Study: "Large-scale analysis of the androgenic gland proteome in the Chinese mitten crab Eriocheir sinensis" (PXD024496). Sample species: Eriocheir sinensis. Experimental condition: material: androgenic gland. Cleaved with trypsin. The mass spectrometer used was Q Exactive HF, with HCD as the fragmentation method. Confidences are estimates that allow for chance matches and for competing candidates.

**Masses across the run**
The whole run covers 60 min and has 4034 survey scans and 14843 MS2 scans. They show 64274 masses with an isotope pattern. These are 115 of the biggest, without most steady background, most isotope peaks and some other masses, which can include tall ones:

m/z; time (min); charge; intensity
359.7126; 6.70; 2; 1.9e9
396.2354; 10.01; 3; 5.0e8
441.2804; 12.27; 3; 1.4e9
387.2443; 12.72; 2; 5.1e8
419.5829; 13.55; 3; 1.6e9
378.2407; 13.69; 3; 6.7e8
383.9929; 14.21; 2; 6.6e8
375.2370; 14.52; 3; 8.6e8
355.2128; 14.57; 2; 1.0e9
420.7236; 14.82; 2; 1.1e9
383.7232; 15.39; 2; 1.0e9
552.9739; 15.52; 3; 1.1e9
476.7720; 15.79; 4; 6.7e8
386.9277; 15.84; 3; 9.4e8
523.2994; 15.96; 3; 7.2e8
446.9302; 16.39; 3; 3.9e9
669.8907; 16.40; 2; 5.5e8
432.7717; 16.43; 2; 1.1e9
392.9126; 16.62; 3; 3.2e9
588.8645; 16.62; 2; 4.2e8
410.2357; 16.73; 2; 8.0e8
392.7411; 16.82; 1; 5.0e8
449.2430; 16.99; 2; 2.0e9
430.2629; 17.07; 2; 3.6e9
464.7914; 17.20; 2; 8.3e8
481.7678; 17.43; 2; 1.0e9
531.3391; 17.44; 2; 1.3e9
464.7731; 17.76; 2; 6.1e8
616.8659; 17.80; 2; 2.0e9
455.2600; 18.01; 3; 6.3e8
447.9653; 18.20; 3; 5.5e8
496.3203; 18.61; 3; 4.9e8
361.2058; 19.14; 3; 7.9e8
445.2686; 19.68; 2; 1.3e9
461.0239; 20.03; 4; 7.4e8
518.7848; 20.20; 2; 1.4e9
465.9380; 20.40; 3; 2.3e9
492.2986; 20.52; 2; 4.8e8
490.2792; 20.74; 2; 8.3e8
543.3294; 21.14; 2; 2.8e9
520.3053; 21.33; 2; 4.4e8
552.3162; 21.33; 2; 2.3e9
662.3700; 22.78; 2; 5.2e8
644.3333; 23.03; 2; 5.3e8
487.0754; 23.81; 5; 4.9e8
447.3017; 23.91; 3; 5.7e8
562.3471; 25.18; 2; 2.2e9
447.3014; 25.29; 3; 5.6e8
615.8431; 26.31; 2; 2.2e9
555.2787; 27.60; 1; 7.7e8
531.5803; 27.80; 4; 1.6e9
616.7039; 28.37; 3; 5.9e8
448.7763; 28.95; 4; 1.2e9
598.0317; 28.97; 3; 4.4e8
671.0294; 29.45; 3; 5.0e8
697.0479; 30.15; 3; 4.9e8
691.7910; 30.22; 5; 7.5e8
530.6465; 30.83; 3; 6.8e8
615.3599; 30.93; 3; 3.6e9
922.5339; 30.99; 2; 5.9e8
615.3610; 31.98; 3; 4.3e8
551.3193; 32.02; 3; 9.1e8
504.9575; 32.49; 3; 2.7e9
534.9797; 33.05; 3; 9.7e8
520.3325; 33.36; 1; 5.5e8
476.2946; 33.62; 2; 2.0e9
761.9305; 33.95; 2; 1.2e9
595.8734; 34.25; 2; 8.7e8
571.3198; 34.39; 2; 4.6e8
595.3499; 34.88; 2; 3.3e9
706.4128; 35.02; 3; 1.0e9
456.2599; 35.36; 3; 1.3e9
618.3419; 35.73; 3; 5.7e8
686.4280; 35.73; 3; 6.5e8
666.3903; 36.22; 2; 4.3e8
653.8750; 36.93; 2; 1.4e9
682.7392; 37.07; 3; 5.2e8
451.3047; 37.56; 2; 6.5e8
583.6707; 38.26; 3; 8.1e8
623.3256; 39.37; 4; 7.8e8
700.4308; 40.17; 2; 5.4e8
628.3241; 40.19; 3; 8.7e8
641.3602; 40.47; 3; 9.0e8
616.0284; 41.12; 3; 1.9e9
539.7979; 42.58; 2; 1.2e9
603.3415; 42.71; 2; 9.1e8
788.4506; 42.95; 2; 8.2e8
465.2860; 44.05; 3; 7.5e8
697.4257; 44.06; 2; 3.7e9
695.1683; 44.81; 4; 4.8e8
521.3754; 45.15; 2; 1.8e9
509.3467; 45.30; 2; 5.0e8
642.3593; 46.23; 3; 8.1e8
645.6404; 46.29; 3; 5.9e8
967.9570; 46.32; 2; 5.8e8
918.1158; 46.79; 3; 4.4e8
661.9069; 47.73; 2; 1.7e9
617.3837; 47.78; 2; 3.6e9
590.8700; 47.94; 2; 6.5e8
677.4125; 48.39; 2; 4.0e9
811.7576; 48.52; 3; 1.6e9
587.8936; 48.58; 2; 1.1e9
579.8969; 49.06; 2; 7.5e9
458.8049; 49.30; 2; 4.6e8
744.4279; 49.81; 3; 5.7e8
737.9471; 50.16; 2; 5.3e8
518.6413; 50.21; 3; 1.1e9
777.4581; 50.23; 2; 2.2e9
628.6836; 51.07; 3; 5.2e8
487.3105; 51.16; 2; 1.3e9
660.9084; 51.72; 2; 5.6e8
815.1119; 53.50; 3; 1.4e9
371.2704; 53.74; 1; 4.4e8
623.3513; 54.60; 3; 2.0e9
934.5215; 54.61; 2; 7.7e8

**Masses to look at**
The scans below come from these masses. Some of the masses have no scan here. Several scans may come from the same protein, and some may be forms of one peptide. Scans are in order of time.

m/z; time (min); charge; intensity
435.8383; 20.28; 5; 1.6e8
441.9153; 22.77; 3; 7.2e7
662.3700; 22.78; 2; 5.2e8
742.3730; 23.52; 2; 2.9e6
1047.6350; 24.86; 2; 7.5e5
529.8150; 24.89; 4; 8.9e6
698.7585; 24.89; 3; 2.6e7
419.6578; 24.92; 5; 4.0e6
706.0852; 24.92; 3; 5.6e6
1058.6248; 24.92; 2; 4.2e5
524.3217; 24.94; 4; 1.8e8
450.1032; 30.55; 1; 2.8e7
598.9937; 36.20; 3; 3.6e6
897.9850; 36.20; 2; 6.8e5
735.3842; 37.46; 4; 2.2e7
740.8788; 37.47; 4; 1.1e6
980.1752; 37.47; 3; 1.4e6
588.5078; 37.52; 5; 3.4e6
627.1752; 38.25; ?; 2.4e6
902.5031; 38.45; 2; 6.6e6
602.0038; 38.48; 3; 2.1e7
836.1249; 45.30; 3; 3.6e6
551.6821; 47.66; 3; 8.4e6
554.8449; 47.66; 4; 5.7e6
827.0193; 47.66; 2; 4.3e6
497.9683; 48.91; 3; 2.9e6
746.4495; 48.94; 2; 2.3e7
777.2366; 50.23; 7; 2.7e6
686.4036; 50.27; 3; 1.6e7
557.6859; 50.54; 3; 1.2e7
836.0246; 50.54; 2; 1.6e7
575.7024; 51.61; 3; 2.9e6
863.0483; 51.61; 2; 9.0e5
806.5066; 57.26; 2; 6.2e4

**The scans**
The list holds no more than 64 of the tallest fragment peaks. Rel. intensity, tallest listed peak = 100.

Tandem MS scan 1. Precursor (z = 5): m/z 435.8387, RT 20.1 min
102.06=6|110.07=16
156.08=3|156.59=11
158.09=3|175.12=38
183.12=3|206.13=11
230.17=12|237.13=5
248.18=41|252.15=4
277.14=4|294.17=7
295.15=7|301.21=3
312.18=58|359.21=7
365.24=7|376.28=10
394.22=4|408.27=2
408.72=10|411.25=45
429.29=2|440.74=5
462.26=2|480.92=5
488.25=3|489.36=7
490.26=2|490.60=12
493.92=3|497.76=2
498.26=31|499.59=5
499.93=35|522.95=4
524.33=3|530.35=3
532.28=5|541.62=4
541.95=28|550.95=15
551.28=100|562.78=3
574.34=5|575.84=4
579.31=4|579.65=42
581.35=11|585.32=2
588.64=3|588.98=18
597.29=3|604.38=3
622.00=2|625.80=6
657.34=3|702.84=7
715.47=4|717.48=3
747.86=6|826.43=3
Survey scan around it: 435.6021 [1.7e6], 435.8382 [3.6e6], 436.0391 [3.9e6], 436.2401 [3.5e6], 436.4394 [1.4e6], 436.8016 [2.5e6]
ID: unassigned

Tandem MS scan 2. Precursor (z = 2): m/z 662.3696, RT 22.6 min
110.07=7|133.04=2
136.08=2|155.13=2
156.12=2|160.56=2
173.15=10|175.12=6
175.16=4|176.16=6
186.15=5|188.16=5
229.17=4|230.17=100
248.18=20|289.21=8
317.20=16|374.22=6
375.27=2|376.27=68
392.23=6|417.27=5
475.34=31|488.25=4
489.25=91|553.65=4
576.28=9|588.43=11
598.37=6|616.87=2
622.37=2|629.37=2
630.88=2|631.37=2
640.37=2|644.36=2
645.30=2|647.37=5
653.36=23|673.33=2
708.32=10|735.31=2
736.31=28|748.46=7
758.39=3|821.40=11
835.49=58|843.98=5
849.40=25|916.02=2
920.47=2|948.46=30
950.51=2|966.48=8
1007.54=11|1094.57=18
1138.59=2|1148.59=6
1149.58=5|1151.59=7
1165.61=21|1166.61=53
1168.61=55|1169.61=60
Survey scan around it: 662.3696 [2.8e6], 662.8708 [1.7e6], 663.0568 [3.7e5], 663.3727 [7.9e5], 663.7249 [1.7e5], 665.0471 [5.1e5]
ID: [+229.1629]-SGDSC[+57.0215]IVK[+229.1629]
ID confidence: 99%
Next best: n/a
Protein: Elongation factor 1-alpha (A0A2D1N515, Eriocheir sinensis)
Explained peaks: {"133.04": "Imm-C(cam)", "230.17": "intact tag", "289.21": "a1", "317.20": "b1", "374.22": "b2", "376.27": "y1", "475.34": "y2", "489.25": "b3", "576.28": "b4", "588.43": "y3", "653.36": "prec-H2O++", "708.32": "a5", "736.31": "b5", "748.46": "y4", "821.40": "a6", "835.49": "y5", "849.40": "b6", "920.47": "a7", "948.46": "b7", "950.51": "y6", "1007.54": "y7"}

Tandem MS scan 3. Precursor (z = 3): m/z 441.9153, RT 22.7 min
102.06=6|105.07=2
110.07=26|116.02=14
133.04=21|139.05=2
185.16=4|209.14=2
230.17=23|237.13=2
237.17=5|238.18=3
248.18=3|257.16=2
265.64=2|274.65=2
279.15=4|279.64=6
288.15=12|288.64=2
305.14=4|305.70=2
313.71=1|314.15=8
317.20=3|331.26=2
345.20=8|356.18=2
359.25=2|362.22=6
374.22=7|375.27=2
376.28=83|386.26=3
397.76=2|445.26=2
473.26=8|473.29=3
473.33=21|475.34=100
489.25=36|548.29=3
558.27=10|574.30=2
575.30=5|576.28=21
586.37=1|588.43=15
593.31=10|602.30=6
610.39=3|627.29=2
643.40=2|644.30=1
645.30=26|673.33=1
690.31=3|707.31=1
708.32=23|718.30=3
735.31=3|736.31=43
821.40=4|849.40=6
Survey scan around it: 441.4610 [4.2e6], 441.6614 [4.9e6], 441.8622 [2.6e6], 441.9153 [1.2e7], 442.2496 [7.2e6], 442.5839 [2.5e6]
The same neutral mass as scan 2, in a different charge state and at about the same time. The peaks in common include scan 2's b2, b3, b4, b5, b6, y1, y2 and y3.
ID: [+229.1629]-SGDSC[+57.0215]IVK[+229.1629]
ID confidence: 99%
Next best: n/a
Protein: Elongation factor 1-alpha (A0A2D1N515, Eriocheir sinensis)
Explained peaks: {"133.04": "Imm-C(cam)", "230.17": "intact tag", "238.18": "y2++", "317.20": "b1", "359.25": "y1-NH3", "374.22": "b2", "376.28": "y1", "475.34": "y2", "489.25": "b3", "548.29": "a4", "558.27": "b4-H2O", "576.28": "b4", "588.43": "y3", "708.32": "a5", "718.30": "b5-H2O", "736.31": "b5", "821.40": "a6", "849.40": "b6"}

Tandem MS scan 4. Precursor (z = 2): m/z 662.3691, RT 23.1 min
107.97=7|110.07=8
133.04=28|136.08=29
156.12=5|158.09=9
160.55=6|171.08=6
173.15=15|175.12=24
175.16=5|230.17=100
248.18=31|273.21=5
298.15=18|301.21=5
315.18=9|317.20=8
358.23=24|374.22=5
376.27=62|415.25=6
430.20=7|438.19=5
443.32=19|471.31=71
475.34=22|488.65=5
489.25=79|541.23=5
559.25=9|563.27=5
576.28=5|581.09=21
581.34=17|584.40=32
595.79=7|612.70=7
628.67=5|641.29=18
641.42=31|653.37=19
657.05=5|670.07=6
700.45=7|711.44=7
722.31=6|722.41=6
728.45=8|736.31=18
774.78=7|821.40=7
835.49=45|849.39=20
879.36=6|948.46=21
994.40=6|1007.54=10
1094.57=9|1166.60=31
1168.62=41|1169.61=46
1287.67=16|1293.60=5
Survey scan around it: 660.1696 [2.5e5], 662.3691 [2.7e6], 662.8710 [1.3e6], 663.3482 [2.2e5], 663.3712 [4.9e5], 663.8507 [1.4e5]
Same neutral mass as scan 3, at another charge and at about the same time. Recurring here: that scan's b1, b2, b3, b4, b5, b6, y1 and y2.
ID: [+229.1629]-SGDSC[+57.0215]IVK[+229.1629]
ID confidence: 99%
Next best: n/a
Protein: Elongation factor 1-alpha (A0A2D1N515, Eriocheir sinensis)
Explained peaks: {"133.04": "Imm-C(cam)", "230.17": "intact tag", "317.20": "b1", "374.22": "b2", "376.27": "y1", "475.34": "y2", "489.25": "b3", "576.28": "b4", "653.37": "prec-H2O++", "736.31": "b5", "821.40": "a6", "835.49": "y5", "849.39": "b6", "948.46": "b7", "1007.54": "y7"}

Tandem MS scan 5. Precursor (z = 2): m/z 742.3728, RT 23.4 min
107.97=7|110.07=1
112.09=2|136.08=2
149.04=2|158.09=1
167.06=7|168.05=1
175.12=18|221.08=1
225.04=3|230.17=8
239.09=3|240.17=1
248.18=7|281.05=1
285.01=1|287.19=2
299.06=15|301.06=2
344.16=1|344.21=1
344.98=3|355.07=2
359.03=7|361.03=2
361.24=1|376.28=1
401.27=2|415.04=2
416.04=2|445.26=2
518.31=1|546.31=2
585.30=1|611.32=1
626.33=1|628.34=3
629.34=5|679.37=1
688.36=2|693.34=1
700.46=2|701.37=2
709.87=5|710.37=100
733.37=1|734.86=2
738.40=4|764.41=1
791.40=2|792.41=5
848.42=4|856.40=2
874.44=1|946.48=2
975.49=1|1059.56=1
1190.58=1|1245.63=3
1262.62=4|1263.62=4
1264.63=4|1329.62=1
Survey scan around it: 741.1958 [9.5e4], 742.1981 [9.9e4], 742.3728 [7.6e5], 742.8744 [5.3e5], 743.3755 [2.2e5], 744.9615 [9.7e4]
ID: [+229.1629]-GGTTM[+15.9949]YPGIADR
ID confidence: 90%
Next best: n/a
Protein: a variant or close relative of Skeletal muscle actin 1 (ActSK1, A0A0B5J9E4, Eriocheir sinensis)
Explained peaks: {"112.09": "Imm-R-NH3", "136.08": "Imm-Y", "158.09": "y1-NH3", "175.12": "y1", "230.17": "intact tag", "287.19": "b1", "344.16": "y3-NH3", "344.21": "b2", "445.26": "b3", "518.31": "a4", "546.31": "b4", "611.32": "y6-NH3", "628.34": "y6", "629.34": "b5-CH4SO", "693.34": "b5", "710.37": "prec-CH4SO++", "733.37": "prec-H2O++", "791.40": "y7", "792.41": "b6-CH4SO", "856.40": "b6", "874.44": "y8-CH4SO", "946.48": "b8-CH4SO", "975.49": "y9-CH4SO", "1059.56": "b9-CH4SO", "1245.63": "b11-CH4SO"}

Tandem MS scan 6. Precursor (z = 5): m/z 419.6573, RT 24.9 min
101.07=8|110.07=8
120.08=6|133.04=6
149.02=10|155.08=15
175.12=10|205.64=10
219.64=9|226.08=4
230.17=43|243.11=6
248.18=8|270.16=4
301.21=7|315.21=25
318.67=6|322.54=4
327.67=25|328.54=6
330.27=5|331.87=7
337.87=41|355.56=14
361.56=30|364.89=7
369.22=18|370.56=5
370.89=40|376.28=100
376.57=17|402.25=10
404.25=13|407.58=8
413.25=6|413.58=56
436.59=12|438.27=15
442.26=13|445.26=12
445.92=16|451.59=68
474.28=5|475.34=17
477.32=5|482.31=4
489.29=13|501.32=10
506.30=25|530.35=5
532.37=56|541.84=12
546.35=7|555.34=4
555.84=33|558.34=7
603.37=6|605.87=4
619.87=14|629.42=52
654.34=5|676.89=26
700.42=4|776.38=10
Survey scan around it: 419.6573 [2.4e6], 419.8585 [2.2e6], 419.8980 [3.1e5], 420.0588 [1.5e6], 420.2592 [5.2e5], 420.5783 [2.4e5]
ID: [+229.1629]-AHTDK[+229.1629]VQNLPGVK[+229.1629]
ID confidence: 98%
Next best: n/a
Protein: glutathione transferase (PGDS, I6LWU2, Eriocheir sinensis)
Explained peaks: {"101.07": "Imm-Q", "110.07": "Imm-H", "155.08": "PG internal", "219.64": "b2++", "230.17": "intact tag", "243.11": "QN internal", "270.16": "b3++", "301.21": "b1", "315.21": "y4++", "318.67": "b4-H2O++", "327.67": "b4++", "337.87": "b5+++", "370.89": "b6+++", "376.28": "y1", "413.58": "b7+++", "438.27": "b2", "451.59": "b8+++", "475.34": "y2", "489.29": "b9+++", "506.30": "b5++", "532.37": "y3", "555.84": "b6++", "619.87": "b7++", "629.42": "y4", "654.34": "b4", "676.89": "b8++", "700.42": "DK[+229.1629]VQ internal"}

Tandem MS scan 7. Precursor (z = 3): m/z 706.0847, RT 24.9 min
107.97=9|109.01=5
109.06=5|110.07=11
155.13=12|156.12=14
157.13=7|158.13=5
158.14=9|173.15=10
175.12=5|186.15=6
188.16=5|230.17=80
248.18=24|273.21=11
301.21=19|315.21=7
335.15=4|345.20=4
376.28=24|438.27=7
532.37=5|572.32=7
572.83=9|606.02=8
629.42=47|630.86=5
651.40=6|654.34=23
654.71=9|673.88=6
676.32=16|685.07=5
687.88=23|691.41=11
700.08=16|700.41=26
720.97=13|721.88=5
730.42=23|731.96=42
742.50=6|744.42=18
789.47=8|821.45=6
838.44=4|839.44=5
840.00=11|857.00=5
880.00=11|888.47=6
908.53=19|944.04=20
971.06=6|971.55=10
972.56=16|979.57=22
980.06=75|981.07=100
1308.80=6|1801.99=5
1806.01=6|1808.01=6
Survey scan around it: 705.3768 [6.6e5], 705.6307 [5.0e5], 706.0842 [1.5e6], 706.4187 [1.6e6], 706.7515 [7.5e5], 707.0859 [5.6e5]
Compared with scan 6, the neutral mass is about 21.98 Da heavier. The peaks in common include that scan's b1, b2, y1, y3, y4 and y4++. Moved by the same mass, divided by the ion's charge: that scan's b4 to 676.32, b7++ to 630.86, b8++ to 687.88.
ID: [+229.1629]-AHTDK[+229.1629]VQNLPGVK[+229.1629] with a sodium ion in place of a proton (+21.982 Da); the site is not settled
ID confidence: 90%
Next best: n/a
Protein: glutathione transferase (PGDS, I6LWU2, Eriocheir sinensis)
Explained peaks: {"110.07": "Imm-H", "230.17": "intact tag", "273.21": "a1", "301.21": "b1", "315.21": "y4++", "376.28": "y1", "438.27": "b2", "532.37": "y3", "606.02": "y12+++", "629.42": "y4", "630.86": "b7++", "676.32": "b4", "687.88": "b8++", "700.08": "prec-H2O+++", "700.41": "prec-NH3+++", "720.97": "y9++", "742.50": "y5", "744.42": "b9++", "789.47": "y10++", "821.45": "b11++", "840.00": "y11++", "908.53": "y12++"}

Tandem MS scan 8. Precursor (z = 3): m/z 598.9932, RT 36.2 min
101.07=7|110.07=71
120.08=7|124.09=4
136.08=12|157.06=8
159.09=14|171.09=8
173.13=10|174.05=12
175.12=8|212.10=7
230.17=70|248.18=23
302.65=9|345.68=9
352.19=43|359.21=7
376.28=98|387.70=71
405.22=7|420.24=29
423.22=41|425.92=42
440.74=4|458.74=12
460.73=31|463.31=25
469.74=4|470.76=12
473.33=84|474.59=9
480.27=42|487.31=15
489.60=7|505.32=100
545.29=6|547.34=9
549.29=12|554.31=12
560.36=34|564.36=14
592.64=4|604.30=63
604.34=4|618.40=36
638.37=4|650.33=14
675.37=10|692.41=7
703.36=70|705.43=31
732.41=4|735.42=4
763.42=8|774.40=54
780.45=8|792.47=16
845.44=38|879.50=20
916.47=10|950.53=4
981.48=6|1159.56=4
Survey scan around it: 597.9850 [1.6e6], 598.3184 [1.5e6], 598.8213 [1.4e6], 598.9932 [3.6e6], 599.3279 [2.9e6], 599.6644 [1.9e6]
ID: [+229.1629]-EMNVAAASSSLEK[+229.1629]
ID confidence: 99%
Next best: n/a
Protein: Skeletal muscle actin 1 (ActSK1, A0A0B5J9E4, Eriocheir sinensis)
Explained peaks: {"230.17": "intact tag", "359.21": "b1", "376.28": "y1", "487.31": "y2-H2O", "505.32": "y2", "604.30": "b3", "618.40": "y3", "675.37": "a4", "703.36": "b4", "705.43": "y4", "774.40": "b5", "792.47": "y5", "845.44": "b6", "879.50": "y6", "916.47": "b7", "950.53": "y7", "1159.56": "b10-H2O"}

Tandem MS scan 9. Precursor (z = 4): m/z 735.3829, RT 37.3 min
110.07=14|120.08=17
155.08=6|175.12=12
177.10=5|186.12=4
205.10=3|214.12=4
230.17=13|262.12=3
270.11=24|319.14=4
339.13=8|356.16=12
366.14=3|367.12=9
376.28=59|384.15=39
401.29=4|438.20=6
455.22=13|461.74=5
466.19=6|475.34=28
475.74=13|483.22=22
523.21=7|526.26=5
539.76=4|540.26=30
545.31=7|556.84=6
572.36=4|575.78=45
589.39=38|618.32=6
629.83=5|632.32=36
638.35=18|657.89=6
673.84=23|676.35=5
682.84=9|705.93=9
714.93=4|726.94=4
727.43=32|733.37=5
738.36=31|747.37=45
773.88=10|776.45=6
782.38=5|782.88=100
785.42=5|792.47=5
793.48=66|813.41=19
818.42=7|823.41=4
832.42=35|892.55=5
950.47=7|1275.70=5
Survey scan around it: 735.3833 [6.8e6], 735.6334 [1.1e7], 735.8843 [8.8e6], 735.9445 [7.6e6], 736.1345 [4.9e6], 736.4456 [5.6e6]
ID: [+229.1629]-SVEMHHEALTEAVPGDNVGFNVK[+229.1629]
ID confidence: 99%
Next best: n/a
Protein: Elongation factor 1-alpha (A0A2D1N515, Eriocheir sinensis)
Explained peaks: {"110.07": "Imm-H", "120.08": "Imm-F", "155.08": "PG internal", "177.10": "GF-CO internal", "186.12": "NV-CO internal", "205.10": "GF internal", "214.12": "NV internal", "230.17": "intact tag", "262.12": "FN internal", "270.11": "PGD internal", "319.14": "GFN internal", "376.28": "y1", "384.15": "PGDN internal", "475.34": "y2", "475.74": "b6++", "483.22": "PGDNV internal", "540.26": "b7++", "545.31": "b3", "572.36": "y3-NH3", "575.78": "b8++", "589.39": "y3", "629.83": "y10-NH3++", "632.32": "b9++", "638.35": "y10++", "673.84": "b10-H2O++", "676.35": "b4", "682.84": "b10++", "738.36": "b11-H2O++", "747.37": "b11++", "773.88": "b12-H2O++", "776.45": "y5-NH3", "782.88": "b12++", "785.42": "a5", "793.48": "y5", "813.41": "b5", "823.41": "b13-H2O++", "832.42": "b13++", "892.55": "y6", "950.47": "b6", "1275.70": "y10"}

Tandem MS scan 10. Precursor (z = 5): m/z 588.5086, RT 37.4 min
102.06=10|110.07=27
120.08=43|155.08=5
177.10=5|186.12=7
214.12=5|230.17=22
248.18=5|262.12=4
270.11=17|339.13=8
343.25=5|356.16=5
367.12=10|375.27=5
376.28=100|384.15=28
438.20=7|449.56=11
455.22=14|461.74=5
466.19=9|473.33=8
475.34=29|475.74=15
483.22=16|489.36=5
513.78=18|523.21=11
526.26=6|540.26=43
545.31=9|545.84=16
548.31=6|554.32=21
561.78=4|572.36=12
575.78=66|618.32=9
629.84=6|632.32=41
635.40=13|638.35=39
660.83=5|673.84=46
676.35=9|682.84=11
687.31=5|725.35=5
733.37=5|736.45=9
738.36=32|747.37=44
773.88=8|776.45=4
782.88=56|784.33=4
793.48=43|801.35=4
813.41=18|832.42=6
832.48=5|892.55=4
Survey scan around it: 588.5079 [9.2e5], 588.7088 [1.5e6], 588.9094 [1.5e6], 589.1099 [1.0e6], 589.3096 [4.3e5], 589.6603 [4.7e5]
Same neutral mass as scan 9, in a different charge state and at about the same time. Shared peaks include scan 9's b11++, b12++, b13++, y1, y2, y5, y6 and y10++.
ID: [+229.1629]-SVEMHHEALTEAVPGDNVGFNVK[+229.1629]
ID confidence: 99%
Next best: n/a
Protein: Elongation factor 1-alpha (A0A2D1N515, Eriocheir sinensis)
Explained peaks: {"102.06": "Imm-E", "110.07": "Imm-H", "120.08": "Imm-F", "155.08": "PG internal", "186.12": "NV-CO internal", "214.12": "NV internal", "230.17": "intact tag", "262.12": "FN internal", "270.11": "PGD internal", "376.28": "y1", "384.15": "PGDN internal", "475.34": "y2", "475.74": "b6++", "483.22": "PGDNV internal", "540.26": "b7++", "545.31": "b3", "572.36": "y3-NH3", "575.78": "b8++", "629.84": "y10-NH3++", "632.32": "b9++", "638.35": "y10++", "673.84": "b10-H2O++", "676.35": "b4", "682.84": "b10++", "736.45": "y4", "738.36": "b11-H2O++", "747.37": "b11++", "773.88": "b12-H2O++", "776.45": "y5-NH3", "782.88": "b12++", "793.48": "y5", "813.41": "b5", "832.42": "b13++", "892.55": "y6"}

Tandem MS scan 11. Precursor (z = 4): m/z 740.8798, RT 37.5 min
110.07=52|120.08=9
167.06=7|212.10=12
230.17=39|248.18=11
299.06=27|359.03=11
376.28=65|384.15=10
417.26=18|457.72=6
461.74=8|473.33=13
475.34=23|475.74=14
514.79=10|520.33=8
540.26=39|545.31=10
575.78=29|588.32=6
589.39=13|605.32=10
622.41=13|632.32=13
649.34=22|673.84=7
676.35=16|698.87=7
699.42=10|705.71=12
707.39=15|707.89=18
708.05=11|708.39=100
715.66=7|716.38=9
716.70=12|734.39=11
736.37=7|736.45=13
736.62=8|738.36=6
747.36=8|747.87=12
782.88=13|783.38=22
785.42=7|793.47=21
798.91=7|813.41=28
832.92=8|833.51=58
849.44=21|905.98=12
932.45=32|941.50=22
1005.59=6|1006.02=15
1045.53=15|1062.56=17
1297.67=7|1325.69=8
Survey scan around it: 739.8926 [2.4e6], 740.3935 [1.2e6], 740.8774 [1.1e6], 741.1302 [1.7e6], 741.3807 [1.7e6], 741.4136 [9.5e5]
Compared with scan 10, this peptide measures about 21.98 Da heavier. Recurring here: scan 10's b8++, b9++, b11++, b12++, y1, y2, y4 and y5. Moved by the same mass, divided by the ion's charge: scan 10's y10++ to 649.34.
ID: [+229.1629]-SVEMHHEALTEAVPGDNVGFNVK[+229.1629] with a sodium ion in place of a proton (+21.982 Da) (unlocalised)
ID confidence: 90%
Next best: n/a
Protein: Elongation factor 1-alpha (A0A2D1N515, Eriocheir sinensis)
Explained peaks: {"110.07": "Imm-H", "120.08": "Imm-F", "230.17": "intact tag", "376.28": "y1", "475.34": "y2", "475.74": "b6++", "540.26": "b7++", "545.31": "b3", "575.78": "b8++", "589.39": "y3", "632.32": "b9++", "649.34": "y10++", "673.84": "b10-H2O++", "676.35": "b4", "698.87": "y11++", "716.70": "y18+++", "734.39": "y12++", "736.37": "prec-H2O++++", "736.45": "y4", "736.62": "prec-NH3++++", "738.36": "b11-H2O++", "747.36": "b11++", "747.87": "b11++ isotope", "782.88": "b12++", "783.38": "b12++ isotope", "785.42": "a5", "793.47": "y5", "798.91": "y13++", "813.41": "b5", "849.44": "y14++", "905.98": "y15++", "941.50": "y16++", "1006.02": "y17++", "1297.67": "y10"}

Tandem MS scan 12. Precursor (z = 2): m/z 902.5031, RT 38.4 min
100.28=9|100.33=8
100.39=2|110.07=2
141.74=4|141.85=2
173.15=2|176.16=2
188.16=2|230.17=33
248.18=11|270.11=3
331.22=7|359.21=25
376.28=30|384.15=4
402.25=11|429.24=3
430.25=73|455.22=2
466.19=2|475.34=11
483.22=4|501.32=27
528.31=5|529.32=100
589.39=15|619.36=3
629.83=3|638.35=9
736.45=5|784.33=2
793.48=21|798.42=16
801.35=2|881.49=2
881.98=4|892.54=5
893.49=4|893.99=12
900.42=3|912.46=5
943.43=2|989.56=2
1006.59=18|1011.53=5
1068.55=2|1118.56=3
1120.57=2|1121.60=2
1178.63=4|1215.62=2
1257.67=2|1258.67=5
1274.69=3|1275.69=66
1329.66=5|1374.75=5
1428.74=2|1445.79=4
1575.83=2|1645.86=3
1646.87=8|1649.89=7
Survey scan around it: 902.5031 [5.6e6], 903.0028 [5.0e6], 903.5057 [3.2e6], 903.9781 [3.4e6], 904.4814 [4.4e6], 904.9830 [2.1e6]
Relative to scan 9, the neutral mass is about 1134.51 Da lighter. Recurring here: that scan's y1, y2, y3, y5, y6, y10 and y10++.
ID: [+229.1629]-EAVPGDNVGFNVK[+229.1629]
ID confidence: 99%
Next best: n/a
Protein: Elongation factor 1-alpha (A0A2D1N515, Eriocheir sinensis)
Explained peaks: {"230.17": "intact tag", "270.11": "PGD internal", "331.22": "a1", "359.21": "b1", "376.28": "y1", "384.15": "PGDN internal", "402.25": "a2", "430.25": "b2", "475.34": "y2", "483.22": "PGDNV internal", "501.32": "a3", "529.32": "b3", "589.39": "y3", "629.83": "y10-NH3++", "638.35": "y10++", "736.45": "y4", "793.48": "y5", "798.42": "b6", "892.54": "y6", "893.49": "prec-H2O++", "893.99": "prec-NH3++", "912.46": "b7", "989.56": "y7-NH3", "1006.59": "y7", "1011.53": "b8", "1068.55": "b9", "1178.63": "y9", "1215.62": "b10", "1257.67": "y10-H2O", "1258.67": "y10-NH3", "1275.69": "y10", "1329.66": "b11", "1374.75": "y11", "1428.74": "b12", "1445.79": "y12"}

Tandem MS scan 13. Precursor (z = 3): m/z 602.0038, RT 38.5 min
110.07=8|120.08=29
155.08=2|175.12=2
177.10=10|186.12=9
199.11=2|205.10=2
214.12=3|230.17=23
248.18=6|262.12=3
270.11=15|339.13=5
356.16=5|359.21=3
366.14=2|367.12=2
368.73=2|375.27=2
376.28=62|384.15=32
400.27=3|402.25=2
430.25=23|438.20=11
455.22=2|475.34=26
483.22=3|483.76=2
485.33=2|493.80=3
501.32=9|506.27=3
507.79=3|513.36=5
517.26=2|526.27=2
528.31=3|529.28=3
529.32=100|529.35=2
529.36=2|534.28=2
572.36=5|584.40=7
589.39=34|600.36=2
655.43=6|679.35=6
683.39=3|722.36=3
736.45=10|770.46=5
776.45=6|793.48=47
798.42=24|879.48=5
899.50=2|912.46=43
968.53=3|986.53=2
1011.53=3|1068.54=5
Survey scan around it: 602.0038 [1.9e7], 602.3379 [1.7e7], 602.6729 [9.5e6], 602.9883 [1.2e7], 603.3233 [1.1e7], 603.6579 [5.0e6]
The same neutral mass as scan 12, in a different charge state and at about the same time. The peaks in common include scan 12's b7, b8, b9, y1, y2, y3, y4 and y5.
ID: [+229.1629]-EAVPGDNVGFNVK[+229.1629]
ID confidence: 99%
Next best: n/a
Protein: Elongation factor 1-alpha (A0A2D1N515, Eriocheir sinensis)
Explained peaks: {"120.08": "Imm-F", "155.08": "PG internal", "177.10": "GF-CO internal", "186.12": "NV-CO internal", "205.10": "GF internal", "214.12": "NV internal", "230.17": "intact tag", "262.12": "FN internal", "270.11": "PGD internal", "359.21": "b1", "368.73": "y4++", "376.28": "y1", "384.15": "PGDN internal", "402.25": "a2", "430.25": "b2", "475.34": "y2", "483.22": "PGDNV internal", "501.32": "a3", "529.32": "b3", "572.36": "y3-NH3", "589.39": "y3", "683.39": "b5", "736.45": "y4", "776.45": "y5-NH3", "793.48": "y5", "798.42": "b6", "912.46": "b7", "1011.53": "b8", "1068.54": "b9"}

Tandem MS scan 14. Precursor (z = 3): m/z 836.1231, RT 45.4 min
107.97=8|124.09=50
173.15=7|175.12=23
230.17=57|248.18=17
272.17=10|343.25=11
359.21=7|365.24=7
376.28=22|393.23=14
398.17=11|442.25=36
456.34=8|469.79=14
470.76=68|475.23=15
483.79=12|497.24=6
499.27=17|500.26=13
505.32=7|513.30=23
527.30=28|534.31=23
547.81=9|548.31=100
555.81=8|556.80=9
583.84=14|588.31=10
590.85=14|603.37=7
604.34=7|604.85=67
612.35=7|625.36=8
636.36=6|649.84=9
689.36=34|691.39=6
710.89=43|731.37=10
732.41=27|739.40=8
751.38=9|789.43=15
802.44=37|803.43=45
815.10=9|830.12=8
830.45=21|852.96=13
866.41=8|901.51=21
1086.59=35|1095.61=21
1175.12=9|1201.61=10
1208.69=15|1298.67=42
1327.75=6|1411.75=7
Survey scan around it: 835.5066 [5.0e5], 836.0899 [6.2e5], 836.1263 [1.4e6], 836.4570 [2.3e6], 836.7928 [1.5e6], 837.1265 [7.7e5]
ID: [+229.1629]-EK[+229.1629]SYELPDGQVITIGNER
ID confidence: 99%
Next best: n/a
Protein: Skeletal muscle actin 1 (ActSK1, A0A0B5J9E4, Eriocheir sinensis)
Explained peaks: {"175.12": "y1", "230.17": "intact tag", "359.21": "b1", "398.17": "PDGQ internal", "475.23": "y4", "483.79": "b4++", "497.24": "PDGQV internal", "548.31": "b5++", "588.31": "y5", "604.85": "b6++", "649.84": "y12++", "689.36": "y6", "710.89": "b8++", "739.40": "b9++", "802.44": "y7", "803.43": "b10++", "830.12": "prec-H2O+++", "830.45": "prec-NH3+++", "852.96": "b11++", "901.51": "y8", "1086.59": "y10", "1095.61": "b5", "1201.61": "y11", "1208.69": "b6", "1298.67": "y12", "1411.75": "y13"}

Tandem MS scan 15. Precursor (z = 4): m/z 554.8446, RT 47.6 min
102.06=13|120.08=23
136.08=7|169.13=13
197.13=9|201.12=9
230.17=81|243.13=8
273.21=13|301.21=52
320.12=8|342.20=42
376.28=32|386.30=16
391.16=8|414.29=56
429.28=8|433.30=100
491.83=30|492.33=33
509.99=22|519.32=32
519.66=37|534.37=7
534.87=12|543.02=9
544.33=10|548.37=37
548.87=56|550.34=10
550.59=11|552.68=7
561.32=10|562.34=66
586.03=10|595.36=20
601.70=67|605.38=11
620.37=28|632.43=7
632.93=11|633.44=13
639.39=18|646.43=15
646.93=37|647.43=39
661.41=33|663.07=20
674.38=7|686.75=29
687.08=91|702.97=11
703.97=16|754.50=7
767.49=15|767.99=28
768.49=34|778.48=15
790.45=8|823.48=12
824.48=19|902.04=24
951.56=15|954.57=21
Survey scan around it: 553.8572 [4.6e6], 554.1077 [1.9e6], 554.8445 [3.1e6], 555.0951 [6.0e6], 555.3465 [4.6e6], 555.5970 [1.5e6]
ID: [+229.1629]-AIPGGK[+229.1629]LPVLEVEGK[+229.1629] with a sodium ion in place of a proton (+21.982 Da); the site is not settled
ID confidence: 90%
Next best: n/a
Protein: glutathione transferase (PGDS, I6LWU2, Eriocheir sinensis)
Explained peaks: {"102.06": "Imm-E", "230.17": "intact tag", "273.21": "a1", "301.21": "b1", "376.28": "y1", "386.30": "a2", "414.29": "b2", "433.30": "y2", "491.83": "b6++", "492.33": "b6++ isotope", "544.33": "y3-H2O", "548.37": "b7++", "550.34": "y11+++", "550.59": "prec-NH3++++", "561.32": "y8++", "562.34": "y3", "601.70": "y13+++", "639.39": "y14+++", "646.43": "b9++", "661.41": "y4", "702.97": "b10++", "778.48": "b11++", "902.04": "y13++"}

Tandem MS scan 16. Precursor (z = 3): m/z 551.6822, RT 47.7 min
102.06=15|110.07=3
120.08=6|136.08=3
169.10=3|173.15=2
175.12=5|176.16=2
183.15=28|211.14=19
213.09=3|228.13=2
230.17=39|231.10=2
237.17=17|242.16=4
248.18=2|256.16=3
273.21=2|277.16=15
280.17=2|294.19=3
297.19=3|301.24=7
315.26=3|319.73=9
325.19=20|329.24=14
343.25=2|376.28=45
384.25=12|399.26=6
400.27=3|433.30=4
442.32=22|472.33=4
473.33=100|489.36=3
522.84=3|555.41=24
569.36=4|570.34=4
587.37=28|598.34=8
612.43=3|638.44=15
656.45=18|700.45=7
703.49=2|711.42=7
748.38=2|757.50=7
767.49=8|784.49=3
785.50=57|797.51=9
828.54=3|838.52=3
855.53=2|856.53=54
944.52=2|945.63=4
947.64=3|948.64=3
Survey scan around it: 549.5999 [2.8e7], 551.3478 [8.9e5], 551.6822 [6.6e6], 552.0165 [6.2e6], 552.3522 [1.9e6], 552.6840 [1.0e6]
ID: [+229.1629]-VLLTEAPLNPK[+229.1629]
ID confidence: 99%
Next best: n/a
Protein: Skeletal muscle actin 1 (ActSK1, A0A0B5J9E4, Eriocheir sinensis)
Explained peaks: {"102.06": "Imm-E", "169.10": "AP internal", "183.15": "PL-CO internal", "211.14": "PL internal", "213.09": "TE-H2O internal", "228.13": "LN internal", "230.17": "intact tag", "231.10": "TE internal", "237.17": "y2++", "294.19": "y3++", "301.24": "a1", "325.19": "PLN internal", "329.24": "b1", "376.28": "y1", "399.26": "y5++", "442.32": "b2", "473.33": "y2", "555.41": "b3", "569.36": "y3-H2O", "570.34": "y3-NH3", "587.37": "y3", "638.44": "b4-H2O", "656.45": "b4", "700.45": "y4", "757.50": "a5", "767.49": "b5-H2O", "785.50": "b5", "797.51": "y5", "828.54": "a6", "838.52": "b6-H2O", "856.53": "b6"}

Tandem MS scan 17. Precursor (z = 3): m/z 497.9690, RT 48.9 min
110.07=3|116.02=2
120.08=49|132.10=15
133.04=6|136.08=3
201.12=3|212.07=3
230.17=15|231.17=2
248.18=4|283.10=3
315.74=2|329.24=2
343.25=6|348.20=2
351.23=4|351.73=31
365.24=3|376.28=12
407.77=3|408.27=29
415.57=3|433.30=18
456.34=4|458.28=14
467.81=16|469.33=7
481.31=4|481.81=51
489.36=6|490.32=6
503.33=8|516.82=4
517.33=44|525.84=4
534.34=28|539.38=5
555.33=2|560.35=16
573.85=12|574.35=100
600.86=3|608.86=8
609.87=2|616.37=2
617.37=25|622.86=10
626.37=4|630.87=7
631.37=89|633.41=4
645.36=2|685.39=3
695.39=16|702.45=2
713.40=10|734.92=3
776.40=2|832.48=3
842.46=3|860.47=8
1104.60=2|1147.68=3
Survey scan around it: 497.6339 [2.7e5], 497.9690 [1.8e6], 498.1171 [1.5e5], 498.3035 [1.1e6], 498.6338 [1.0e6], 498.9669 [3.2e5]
ID: [+229.1629]-K[+229.1629]DLFANNVL
ID confidence: 99%
Next best: n/a
Protein: Skeletal muscle actin 1 (ActSK1, A0A0B5J9E4, Eriocheir sinensis)
Explained peaks: {"120.08": "Imm-F", "132.10": "y1", "230.17": "intact tag", "231.17": "y2", "351.73": "b2++", "408.27": "b3++", "481.81": "b4++", "517.33": "b5++", "574.35": "b6++", "622.86": "b7-NH3++", "631.37": "b7++", "702.45": "b2", "1147.68": "b6"}

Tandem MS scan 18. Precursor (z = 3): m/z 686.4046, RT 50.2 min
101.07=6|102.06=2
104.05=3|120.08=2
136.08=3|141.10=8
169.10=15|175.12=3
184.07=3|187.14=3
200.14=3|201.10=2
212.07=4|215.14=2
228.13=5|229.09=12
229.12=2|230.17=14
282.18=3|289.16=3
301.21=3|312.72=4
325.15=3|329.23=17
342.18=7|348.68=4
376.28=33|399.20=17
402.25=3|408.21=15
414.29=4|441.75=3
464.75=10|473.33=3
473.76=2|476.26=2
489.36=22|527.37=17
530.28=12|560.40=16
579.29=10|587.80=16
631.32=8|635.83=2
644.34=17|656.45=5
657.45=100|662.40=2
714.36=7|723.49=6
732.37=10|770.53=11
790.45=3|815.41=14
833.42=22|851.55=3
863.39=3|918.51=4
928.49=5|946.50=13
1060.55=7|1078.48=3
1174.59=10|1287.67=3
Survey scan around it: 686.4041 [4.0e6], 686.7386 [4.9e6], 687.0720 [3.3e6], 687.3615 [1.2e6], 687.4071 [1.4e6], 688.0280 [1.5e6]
ID: [+229.1629]-ANDTTTINNLLPAIK[+229.1629]
ID confidence: 75%
Next best: something unlisted, probability 25%
Explained peaks: {"141.10": "PA-CO internal", "169.10": "PA internal", "187.14": "TI-CO internal", "200.14": "IN-CO internal", "201.10": "NN-CO internal", "215.14": "TI internal", "228.13": "IN internal", "229.09": "NN internal", "230.17": "intact tag", "282.18": "LPA internal", "301.21": "b1", "329.23": "y4++", "342.18": "INN internal", "376.28": "y1", "489.36": "y2", "530.28": "b3", "560.40": "y3", "631.32": "b4", "657.45": "y4", "714.36": "b5-H2O", "732.37": "b5", "770.53": "y5", "815.41": "b6-H2O", "833.42": "b6", "918.51": "a7", "928.49": "b7-H2O", "946.50": "b7", "1060.55": "b8", "1174.59": "b9", "1287.67": "b10"}

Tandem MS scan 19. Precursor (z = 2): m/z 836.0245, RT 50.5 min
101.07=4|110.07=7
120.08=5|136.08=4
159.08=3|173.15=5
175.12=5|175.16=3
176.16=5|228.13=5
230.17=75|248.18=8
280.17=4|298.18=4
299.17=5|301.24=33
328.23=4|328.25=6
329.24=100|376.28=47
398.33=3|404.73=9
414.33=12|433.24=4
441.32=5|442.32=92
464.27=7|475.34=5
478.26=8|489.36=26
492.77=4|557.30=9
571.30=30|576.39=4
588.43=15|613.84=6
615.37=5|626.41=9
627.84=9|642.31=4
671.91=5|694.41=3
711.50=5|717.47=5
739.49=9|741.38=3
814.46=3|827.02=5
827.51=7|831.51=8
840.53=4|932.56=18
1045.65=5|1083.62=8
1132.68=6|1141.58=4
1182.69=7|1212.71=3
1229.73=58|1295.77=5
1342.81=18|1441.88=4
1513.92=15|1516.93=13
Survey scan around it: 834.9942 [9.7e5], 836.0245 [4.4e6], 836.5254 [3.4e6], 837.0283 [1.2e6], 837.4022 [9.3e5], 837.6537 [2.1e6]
ID: [+229.1629]-VLPSITNEVLK[+229.1629]
ID confidence: 99%
Next best: n/a
Protein: Prohibitin (I1E3K0, Eriocheir sinensis)
Explained peaks: {"230.17": "intact tag", "280.17": "LPS-H2O internal", "298.18": "LPS internal", "301.24": "a1", "329.24": "b1", "376.28": "y1", "414.33": "a2", "442.32": "b2", "489.36": "y2", "588.43": "y3", "615.37": "y9++", "626.41": "b4", "642.31": "PSITNE internal", "671.91": "y10++", "711.50": "a5", "717.47": "y4", "739.49": "b5", "827.02": "prec-H2O++", "827.51": "prec-NH3++", "831.51": "y5", "840.53": "b6", "932.56": "y6", "1045.65": "y7", "1083.62": "b8", "1132.68": "y8", "1182.69": "b9", "1212.71": "y9-NH3", "1229.73": "y9", "1295.77": "b10", "1342.81": "y10"}

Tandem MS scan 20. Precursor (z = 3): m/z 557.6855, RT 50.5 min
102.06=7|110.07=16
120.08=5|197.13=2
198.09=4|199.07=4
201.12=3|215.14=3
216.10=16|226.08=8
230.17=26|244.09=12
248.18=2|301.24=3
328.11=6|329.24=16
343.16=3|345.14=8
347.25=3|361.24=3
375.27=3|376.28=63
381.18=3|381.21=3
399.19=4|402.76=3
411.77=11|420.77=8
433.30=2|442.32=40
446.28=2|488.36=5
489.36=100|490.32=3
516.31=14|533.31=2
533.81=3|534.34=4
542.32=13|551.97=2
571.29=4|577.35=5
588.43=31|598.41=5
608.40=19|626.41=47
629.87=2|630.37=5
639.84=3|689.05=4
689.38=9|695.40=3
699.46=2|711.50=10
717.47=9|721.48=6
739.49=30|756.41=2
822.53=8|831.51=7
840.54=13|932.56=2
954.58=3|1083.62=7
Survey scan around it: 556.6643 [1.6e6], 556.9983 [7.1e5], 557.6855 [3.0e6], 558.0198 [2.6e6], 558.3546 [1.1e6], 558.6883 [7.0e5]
Same neutral mass as scan 19, in a different charge state and at about the same time. Shared peaks include that scan's b6, b8, y1, y2, y3, y4, y5 and y6.
ID: [+229.1629]-VLPSITNEVLK[+229.1629]
ID confidence: 99%
Next best: n/a
Protein: Prohibitin (I1E3K0, Eriocheir sinensis)
Explained peaks: {"102.06": "Imm-E", "197.13": "IT-H2O internal", "198.09": "TN-H2O internal", "201.12": "SI internal", "215.14": "IT internal", "216.10": "TN internal", "226.08": "NE-H2O internal", "230.17": "intact tag", "244.09": "NE internal", "301.24": "a1", "329.24": "b1", "343.16": "NEV internal", "345.14": "TNE internal", "376.28": "y1", "442.32": "b2", "489.36": "y2", "588.43": "y3", "598.41": "a4", "608.40": "b4-H2O", "626.41": "b4", "699.46": "y4-H2O", "711.50": "a5", "717.47": "y4", "721.48": "b5-H2O", "739.49": "b5", "822.53": "b6-H2O", "831.51": "y5", "840.54": "b6", "932.56": "y6", "954.58": "b7", "1083.62": "b8"}

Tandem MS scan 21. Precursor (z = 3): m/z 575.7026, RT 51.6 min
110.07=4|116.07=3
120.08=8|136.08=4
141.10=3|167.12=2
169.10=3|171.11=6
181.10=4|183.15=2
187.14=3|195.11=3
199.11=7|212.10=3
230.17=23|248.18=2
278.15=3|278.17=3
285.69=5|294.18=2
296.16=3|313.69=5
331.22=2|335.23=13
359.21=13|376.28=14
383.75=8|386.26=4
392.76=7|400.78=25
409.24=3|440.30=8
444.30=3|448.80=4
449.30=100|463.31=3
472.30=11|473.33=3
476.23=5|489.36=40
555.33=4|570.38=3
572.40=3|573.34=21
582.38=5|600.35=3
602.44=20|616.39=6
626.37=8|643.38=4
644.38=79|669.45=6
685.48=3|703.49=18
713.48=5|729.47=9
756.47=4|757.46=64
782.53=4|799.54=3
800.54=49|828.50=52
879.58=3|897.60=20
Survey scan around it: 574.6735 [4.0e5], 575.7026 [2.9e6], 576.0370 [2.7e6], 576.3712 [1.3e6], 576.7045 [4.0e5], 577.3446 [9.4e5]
ID: [+229.1629]-EITALAPPTIK[+229.1629]I
ID confidence: 99%
Next best: n/a
Protein: Skeletal muscle actin 1 (ActSK1, A0A0B5J9E4, Eriocheir sinensis)
Explained peaks: {"141.10": "AP-CO internal", "167.12": "PP-CO internal", "169.10": "AP internal", "171.11": "PT-CO internal", "181.10": "PT-H2O internal", "195.11": "PP internal", "199.11": "PT internal", "230.17": "intact tag", "278.15": "PPT-H2O internal", "296.16": "PPT internal", "331.22": "a1", "359.21": "b1", "400.78": "y5++", "409.24": "PPTI internal", "440.30": "y6-H2O++", "444.30": "a2", "449.30": "y6++", "472.30": "b2", "489.36": "y2", "555.33": "b3-H2O", "572.40": "TIK[+229.1629] internal", "573.34": "b3", "602.44": "y3", "616.39": "a4", "626.37": "b4-H2O", "644.38": "b4", "669.45": "PTIK[+229.1629] internal", "685.48": "y4-H2O", "703.49": "y4", "729.47": "a5", "757.46": "b5", "782.53": "y5-H2O", "800.54": "y5", "828.50": "b6", "879.58": "y6-H2O", "897.60": "y6"}

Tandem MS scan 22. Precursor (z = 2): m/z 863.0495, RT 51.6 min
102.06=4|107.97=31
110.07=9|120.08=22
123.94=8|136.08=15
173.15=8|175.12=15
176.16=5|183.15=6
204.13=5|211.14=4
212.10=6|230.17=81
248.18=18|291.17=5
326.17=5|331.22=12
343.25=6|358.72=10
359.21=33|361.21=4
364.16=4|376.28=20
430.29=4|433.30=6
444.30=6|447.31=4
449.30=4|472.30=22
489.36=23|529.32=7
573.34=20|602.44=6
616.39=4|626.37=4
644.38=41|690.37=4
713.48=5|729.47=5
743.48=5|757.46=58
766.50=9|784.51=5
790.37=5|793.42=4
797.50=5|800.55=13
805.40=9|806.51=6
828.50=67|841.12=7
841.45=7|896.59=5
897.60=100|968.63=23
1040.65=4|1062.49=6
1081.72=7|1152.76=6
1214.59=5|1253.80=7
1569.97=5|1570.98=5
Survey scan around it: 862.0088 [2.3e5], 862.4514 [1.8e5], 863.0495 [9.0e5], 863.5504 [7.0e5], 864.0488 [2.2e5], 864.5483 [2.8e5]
The same neutral mass as scan 21, in a different charge state and at about the same time. Shared peaks include that scan's b4, b5, b6, y2, y3, y5, y6 and y6++.
ID: [+229.1629]-EITALAPPTIK[+229.1629]I
ID confidence: 99%
Next best: n/a
Protein: Skeletal muscle actin 1 (ActSK1, A0A0B5J9E4, Eriocheir sinensis)
Explained peaks: {"102.06": "Imm-E", "230.17": "intact tag", "331.22": "a1", "359.21": "b1", "444.30": "a2", "449.30": "y6++", "472.30": "b2", "489.36": "y2", "573.34": "b3", "602.44": "y3", "616.39": "a4", "626.37": "b4-H2O", "644.38": "b4", "729.47": "a5", "757.46": "b5", "766.50": "PPTIK[+229.1629] internal", "797.50": "b11++", "800.55": "y5", "828.50": "b6", "897.60": "y6", "968.63": "y7", "1081.72": "y8", "1152.76": "y9", "1253.80": "y10"}

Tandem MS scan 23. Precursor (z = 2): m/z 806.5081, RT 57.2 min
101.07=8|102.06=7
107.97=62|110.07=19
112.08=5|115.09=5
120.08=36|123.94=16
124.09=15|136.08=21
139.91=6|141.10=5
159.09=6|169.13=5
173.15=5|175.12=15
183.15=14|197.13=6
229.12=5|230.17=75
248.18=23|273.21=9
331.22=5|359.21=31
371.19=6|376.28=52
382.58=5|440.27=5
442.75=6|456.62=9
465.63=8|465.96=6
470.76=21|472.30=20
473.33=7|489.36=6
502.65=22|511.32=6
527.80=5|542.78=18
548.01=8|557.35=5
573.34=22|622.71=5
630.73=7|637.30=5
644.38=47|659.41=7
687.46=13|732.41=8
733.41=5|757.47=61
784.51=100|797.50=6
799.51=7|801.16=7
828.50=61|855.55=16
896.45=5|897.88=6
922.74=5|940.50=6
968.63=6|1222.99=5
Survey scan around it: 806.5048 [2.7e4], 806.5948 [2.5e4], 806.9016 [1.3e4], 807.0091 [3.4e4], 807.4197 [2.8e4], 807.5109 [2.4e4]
Relative to scan 22, the neutral mass is about 113.08 Da lighter. Shared peaks include that scan's b1, b2, b3, b4, b5 and b6. Moved by the same mass: that scan's y2 to 376.28 (y1 here), y3 to 489.36 (y2 here), y5 to 687.46 (y4 here), y6 to 784.51 (y5 here), y7 to 855.55 (y6 here).
ID: [+229.1629]-EITALAPPTIK[+229.1629]
ID confidence: 99%
Next best: n/a
Protein: Skeletal muscle actin 1 (ActSK1, A0A0B5J9E4, Eriocheir sinensis)
Explained peaks: {"102.06": "Imm-E", "230.17": "intact tag", "331.22": "a1", "359.21": "b1", "376.28": "y1", "472.30": "b2", "489.36": "y2", "573.34": "b3", "644.38": "b4", "687.46": "y4", "757.47": "b5", "784.51": "y5", "797.50": "prec-H2O++", "828.50": "b6", "855.55": "y6", "968.63": "y7"}

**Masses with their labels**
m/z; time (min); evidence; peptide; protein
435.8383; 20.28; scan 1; no label; -
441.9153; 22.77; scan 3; [+229.1629]-SGDSC[+57.0215]IVK[+229.1629]; Elongation factor 1-alpha (A0A2D1N515)
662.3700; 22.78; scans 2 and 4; [+229.1629]-SGDSC[+57.0215]IVK[+229.1629]; Elongation factor 1-alpha (A0A2D1N515)
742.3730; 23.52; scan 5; [+229.1629]-GGTTM[+15.9949]YPGIADR; a variant or close relative of ActSK1
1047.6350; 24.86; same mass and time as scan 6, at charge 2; [+229.1629]-AHTDK[+229.1629]VQNLPGVK[+229.1629]; PGDS
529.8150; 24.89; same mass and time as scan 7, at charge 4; [+229.1629]-AHTDK[+229.1629]VQNLPGVK[+229.1629] + a sodium ion in place of a proton (+21.982 Da) (site open); PGDS
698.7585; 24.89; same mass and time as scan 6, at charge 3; [+229.1629]-AHTDK[+229.1629]VQNLPGVK[+229.1629]; PGDS
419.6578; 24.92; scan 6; [+229.1629]-AHTDK[+229.1629]VQNLPGVK[+229.1629]; PGDS
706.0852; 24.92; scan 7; [+229.1629]-AHTDK[+229.1629]VQNLPGVK[+229.1629], carrying a sodium ion in place of a proton (+21.982 Da) at an undetermined site; PGDS
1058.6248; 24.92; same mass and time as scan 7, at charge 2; [+229.1629]-AHTDK[+229.1629]VQNLPGVK[+229.1629] with a sodium ion in place of a proton (+21.982 Da) (unlocalised); PGDS
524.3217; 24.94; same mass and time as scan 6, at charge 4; [+229.1629]-AHTDK[+229.1629]VQNLPGVK[+229.1629]; PGDS
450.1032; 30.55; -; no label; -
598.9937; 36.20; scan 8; [+229.1629]-EMNVAAASSSLEK[+229.1629]; ActSK1
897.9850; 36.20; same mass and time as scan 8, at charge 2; [+229.1629]-EMNVAAASSSLEK[+229.1629]; ActSK1
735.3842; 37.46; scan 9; [+229.1629]-SVEMHHEALTEAVPGDNVGFNVK[+229.1629]; Elongation factor 1-alpha (A0A2D1N515)
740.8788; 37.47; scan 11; [+229.1629]-SVEMHHEALTEAVPGDNVGFNVK[+229.1629], carrying a sodium ion in place of a proton (+21.982 Da) at an undetermined site; Elongation factor 1-alpha (A0A2D1N515)
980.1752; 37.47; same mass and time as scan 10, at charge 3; [+229.1629]-SVEMHHEALTEAVPGDNVGFNVK[+229.1629]; Elongation factor 1-alpha (A0A2D1N515)
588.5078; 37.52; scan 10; [+229.1629]-SVEMHHEALTEAVPGDNVGFNVK[+229.1629]; Elongation factor 1-alpha (A0A2D1N515)
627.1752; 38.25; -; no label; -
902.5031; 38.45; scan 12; [+229.1629]-EAVPGDNVGFNVK[+229.1629]; Elongation factor 1-alpha (A0A2D1N515)
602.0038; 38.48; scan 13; [+229.1629]-EAVPGDNVGFNVK[+229.1629]; Elongation factor 1-alpha (A0A2D1N515)
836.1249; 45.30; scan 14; [+229.1629]-EK[+229.1629]SYELPDGQVITIGNER; ActSK1
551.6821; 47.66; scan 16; [+229.1629]-VLLTEAPLNPK[+229.1629]; ActSK1
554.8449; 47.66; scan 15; [+229.1629]-AIPGGK[+229.1629]LPVLEVEGK[+229.1629] + a sodium ion in place of a proton (+21.982 Da) (site open); PGDS
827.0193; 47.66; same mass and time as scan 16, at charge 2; [+229.1629]-VLLTEAPLNPK[+229.1629]; ActSK1
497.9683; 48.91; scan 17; [+229.1629]-K[+229.1629]DLFANNVL; ActSK1
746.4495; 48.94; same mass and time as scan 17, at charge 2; [+229.1629]-K[+229.1629]DLFANNVL; ActSK1
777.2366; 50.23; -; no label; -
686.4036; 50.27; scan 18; [+229.1629]-ANDTTTINNLLPAIK[+229.1629] (uncertain); -
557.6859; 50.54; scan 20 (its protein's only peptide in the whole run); [+229.1629]-VLPSITNEVLK[+229.1629]; Prohibitin (I1E3K0) (rests on one peptide)
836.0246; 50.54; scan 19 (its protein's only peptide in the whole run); [+229.1629]-VLPSITNEVLK[+229.1629]; Prohibitin (I1E3K0) (rests on one peptide)
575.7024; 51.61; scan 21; [+229.1629]-EITALAPPTIK[+229.1629]I; ActSK1
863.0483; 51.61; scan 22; [+229.1629]-EITALAPPTIK[+229.1629]I; ActSK1
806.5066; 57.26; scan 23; [+229.1629]-EITALAPPTIK[+229.1629]; ActSK1

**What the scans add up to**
- Scans 2, 3, 4, 9, 10, 11, 12 and 13: 3 peptides of Elongation factor 1-alpha (A0A2D1N515, Eriocheir sinensis). These scans cover residues 291-313 and 396-403 of its 461 residues.
- Scans 5, 8, 14, 16, 17, 21, 22 and 23: 7 peptides of Skeletal muscle actin 1 (ActSK1, A0A0B5J9E4, Eriocheir sinensis) or of its close relatives.
- Scans 6, 7 and 15: 2 peptides of glutathione transferase (PGDS, I6LWU2, Eriocheir sinensis). These scans cover residues 45-59 and 181-193 of its 204 residues.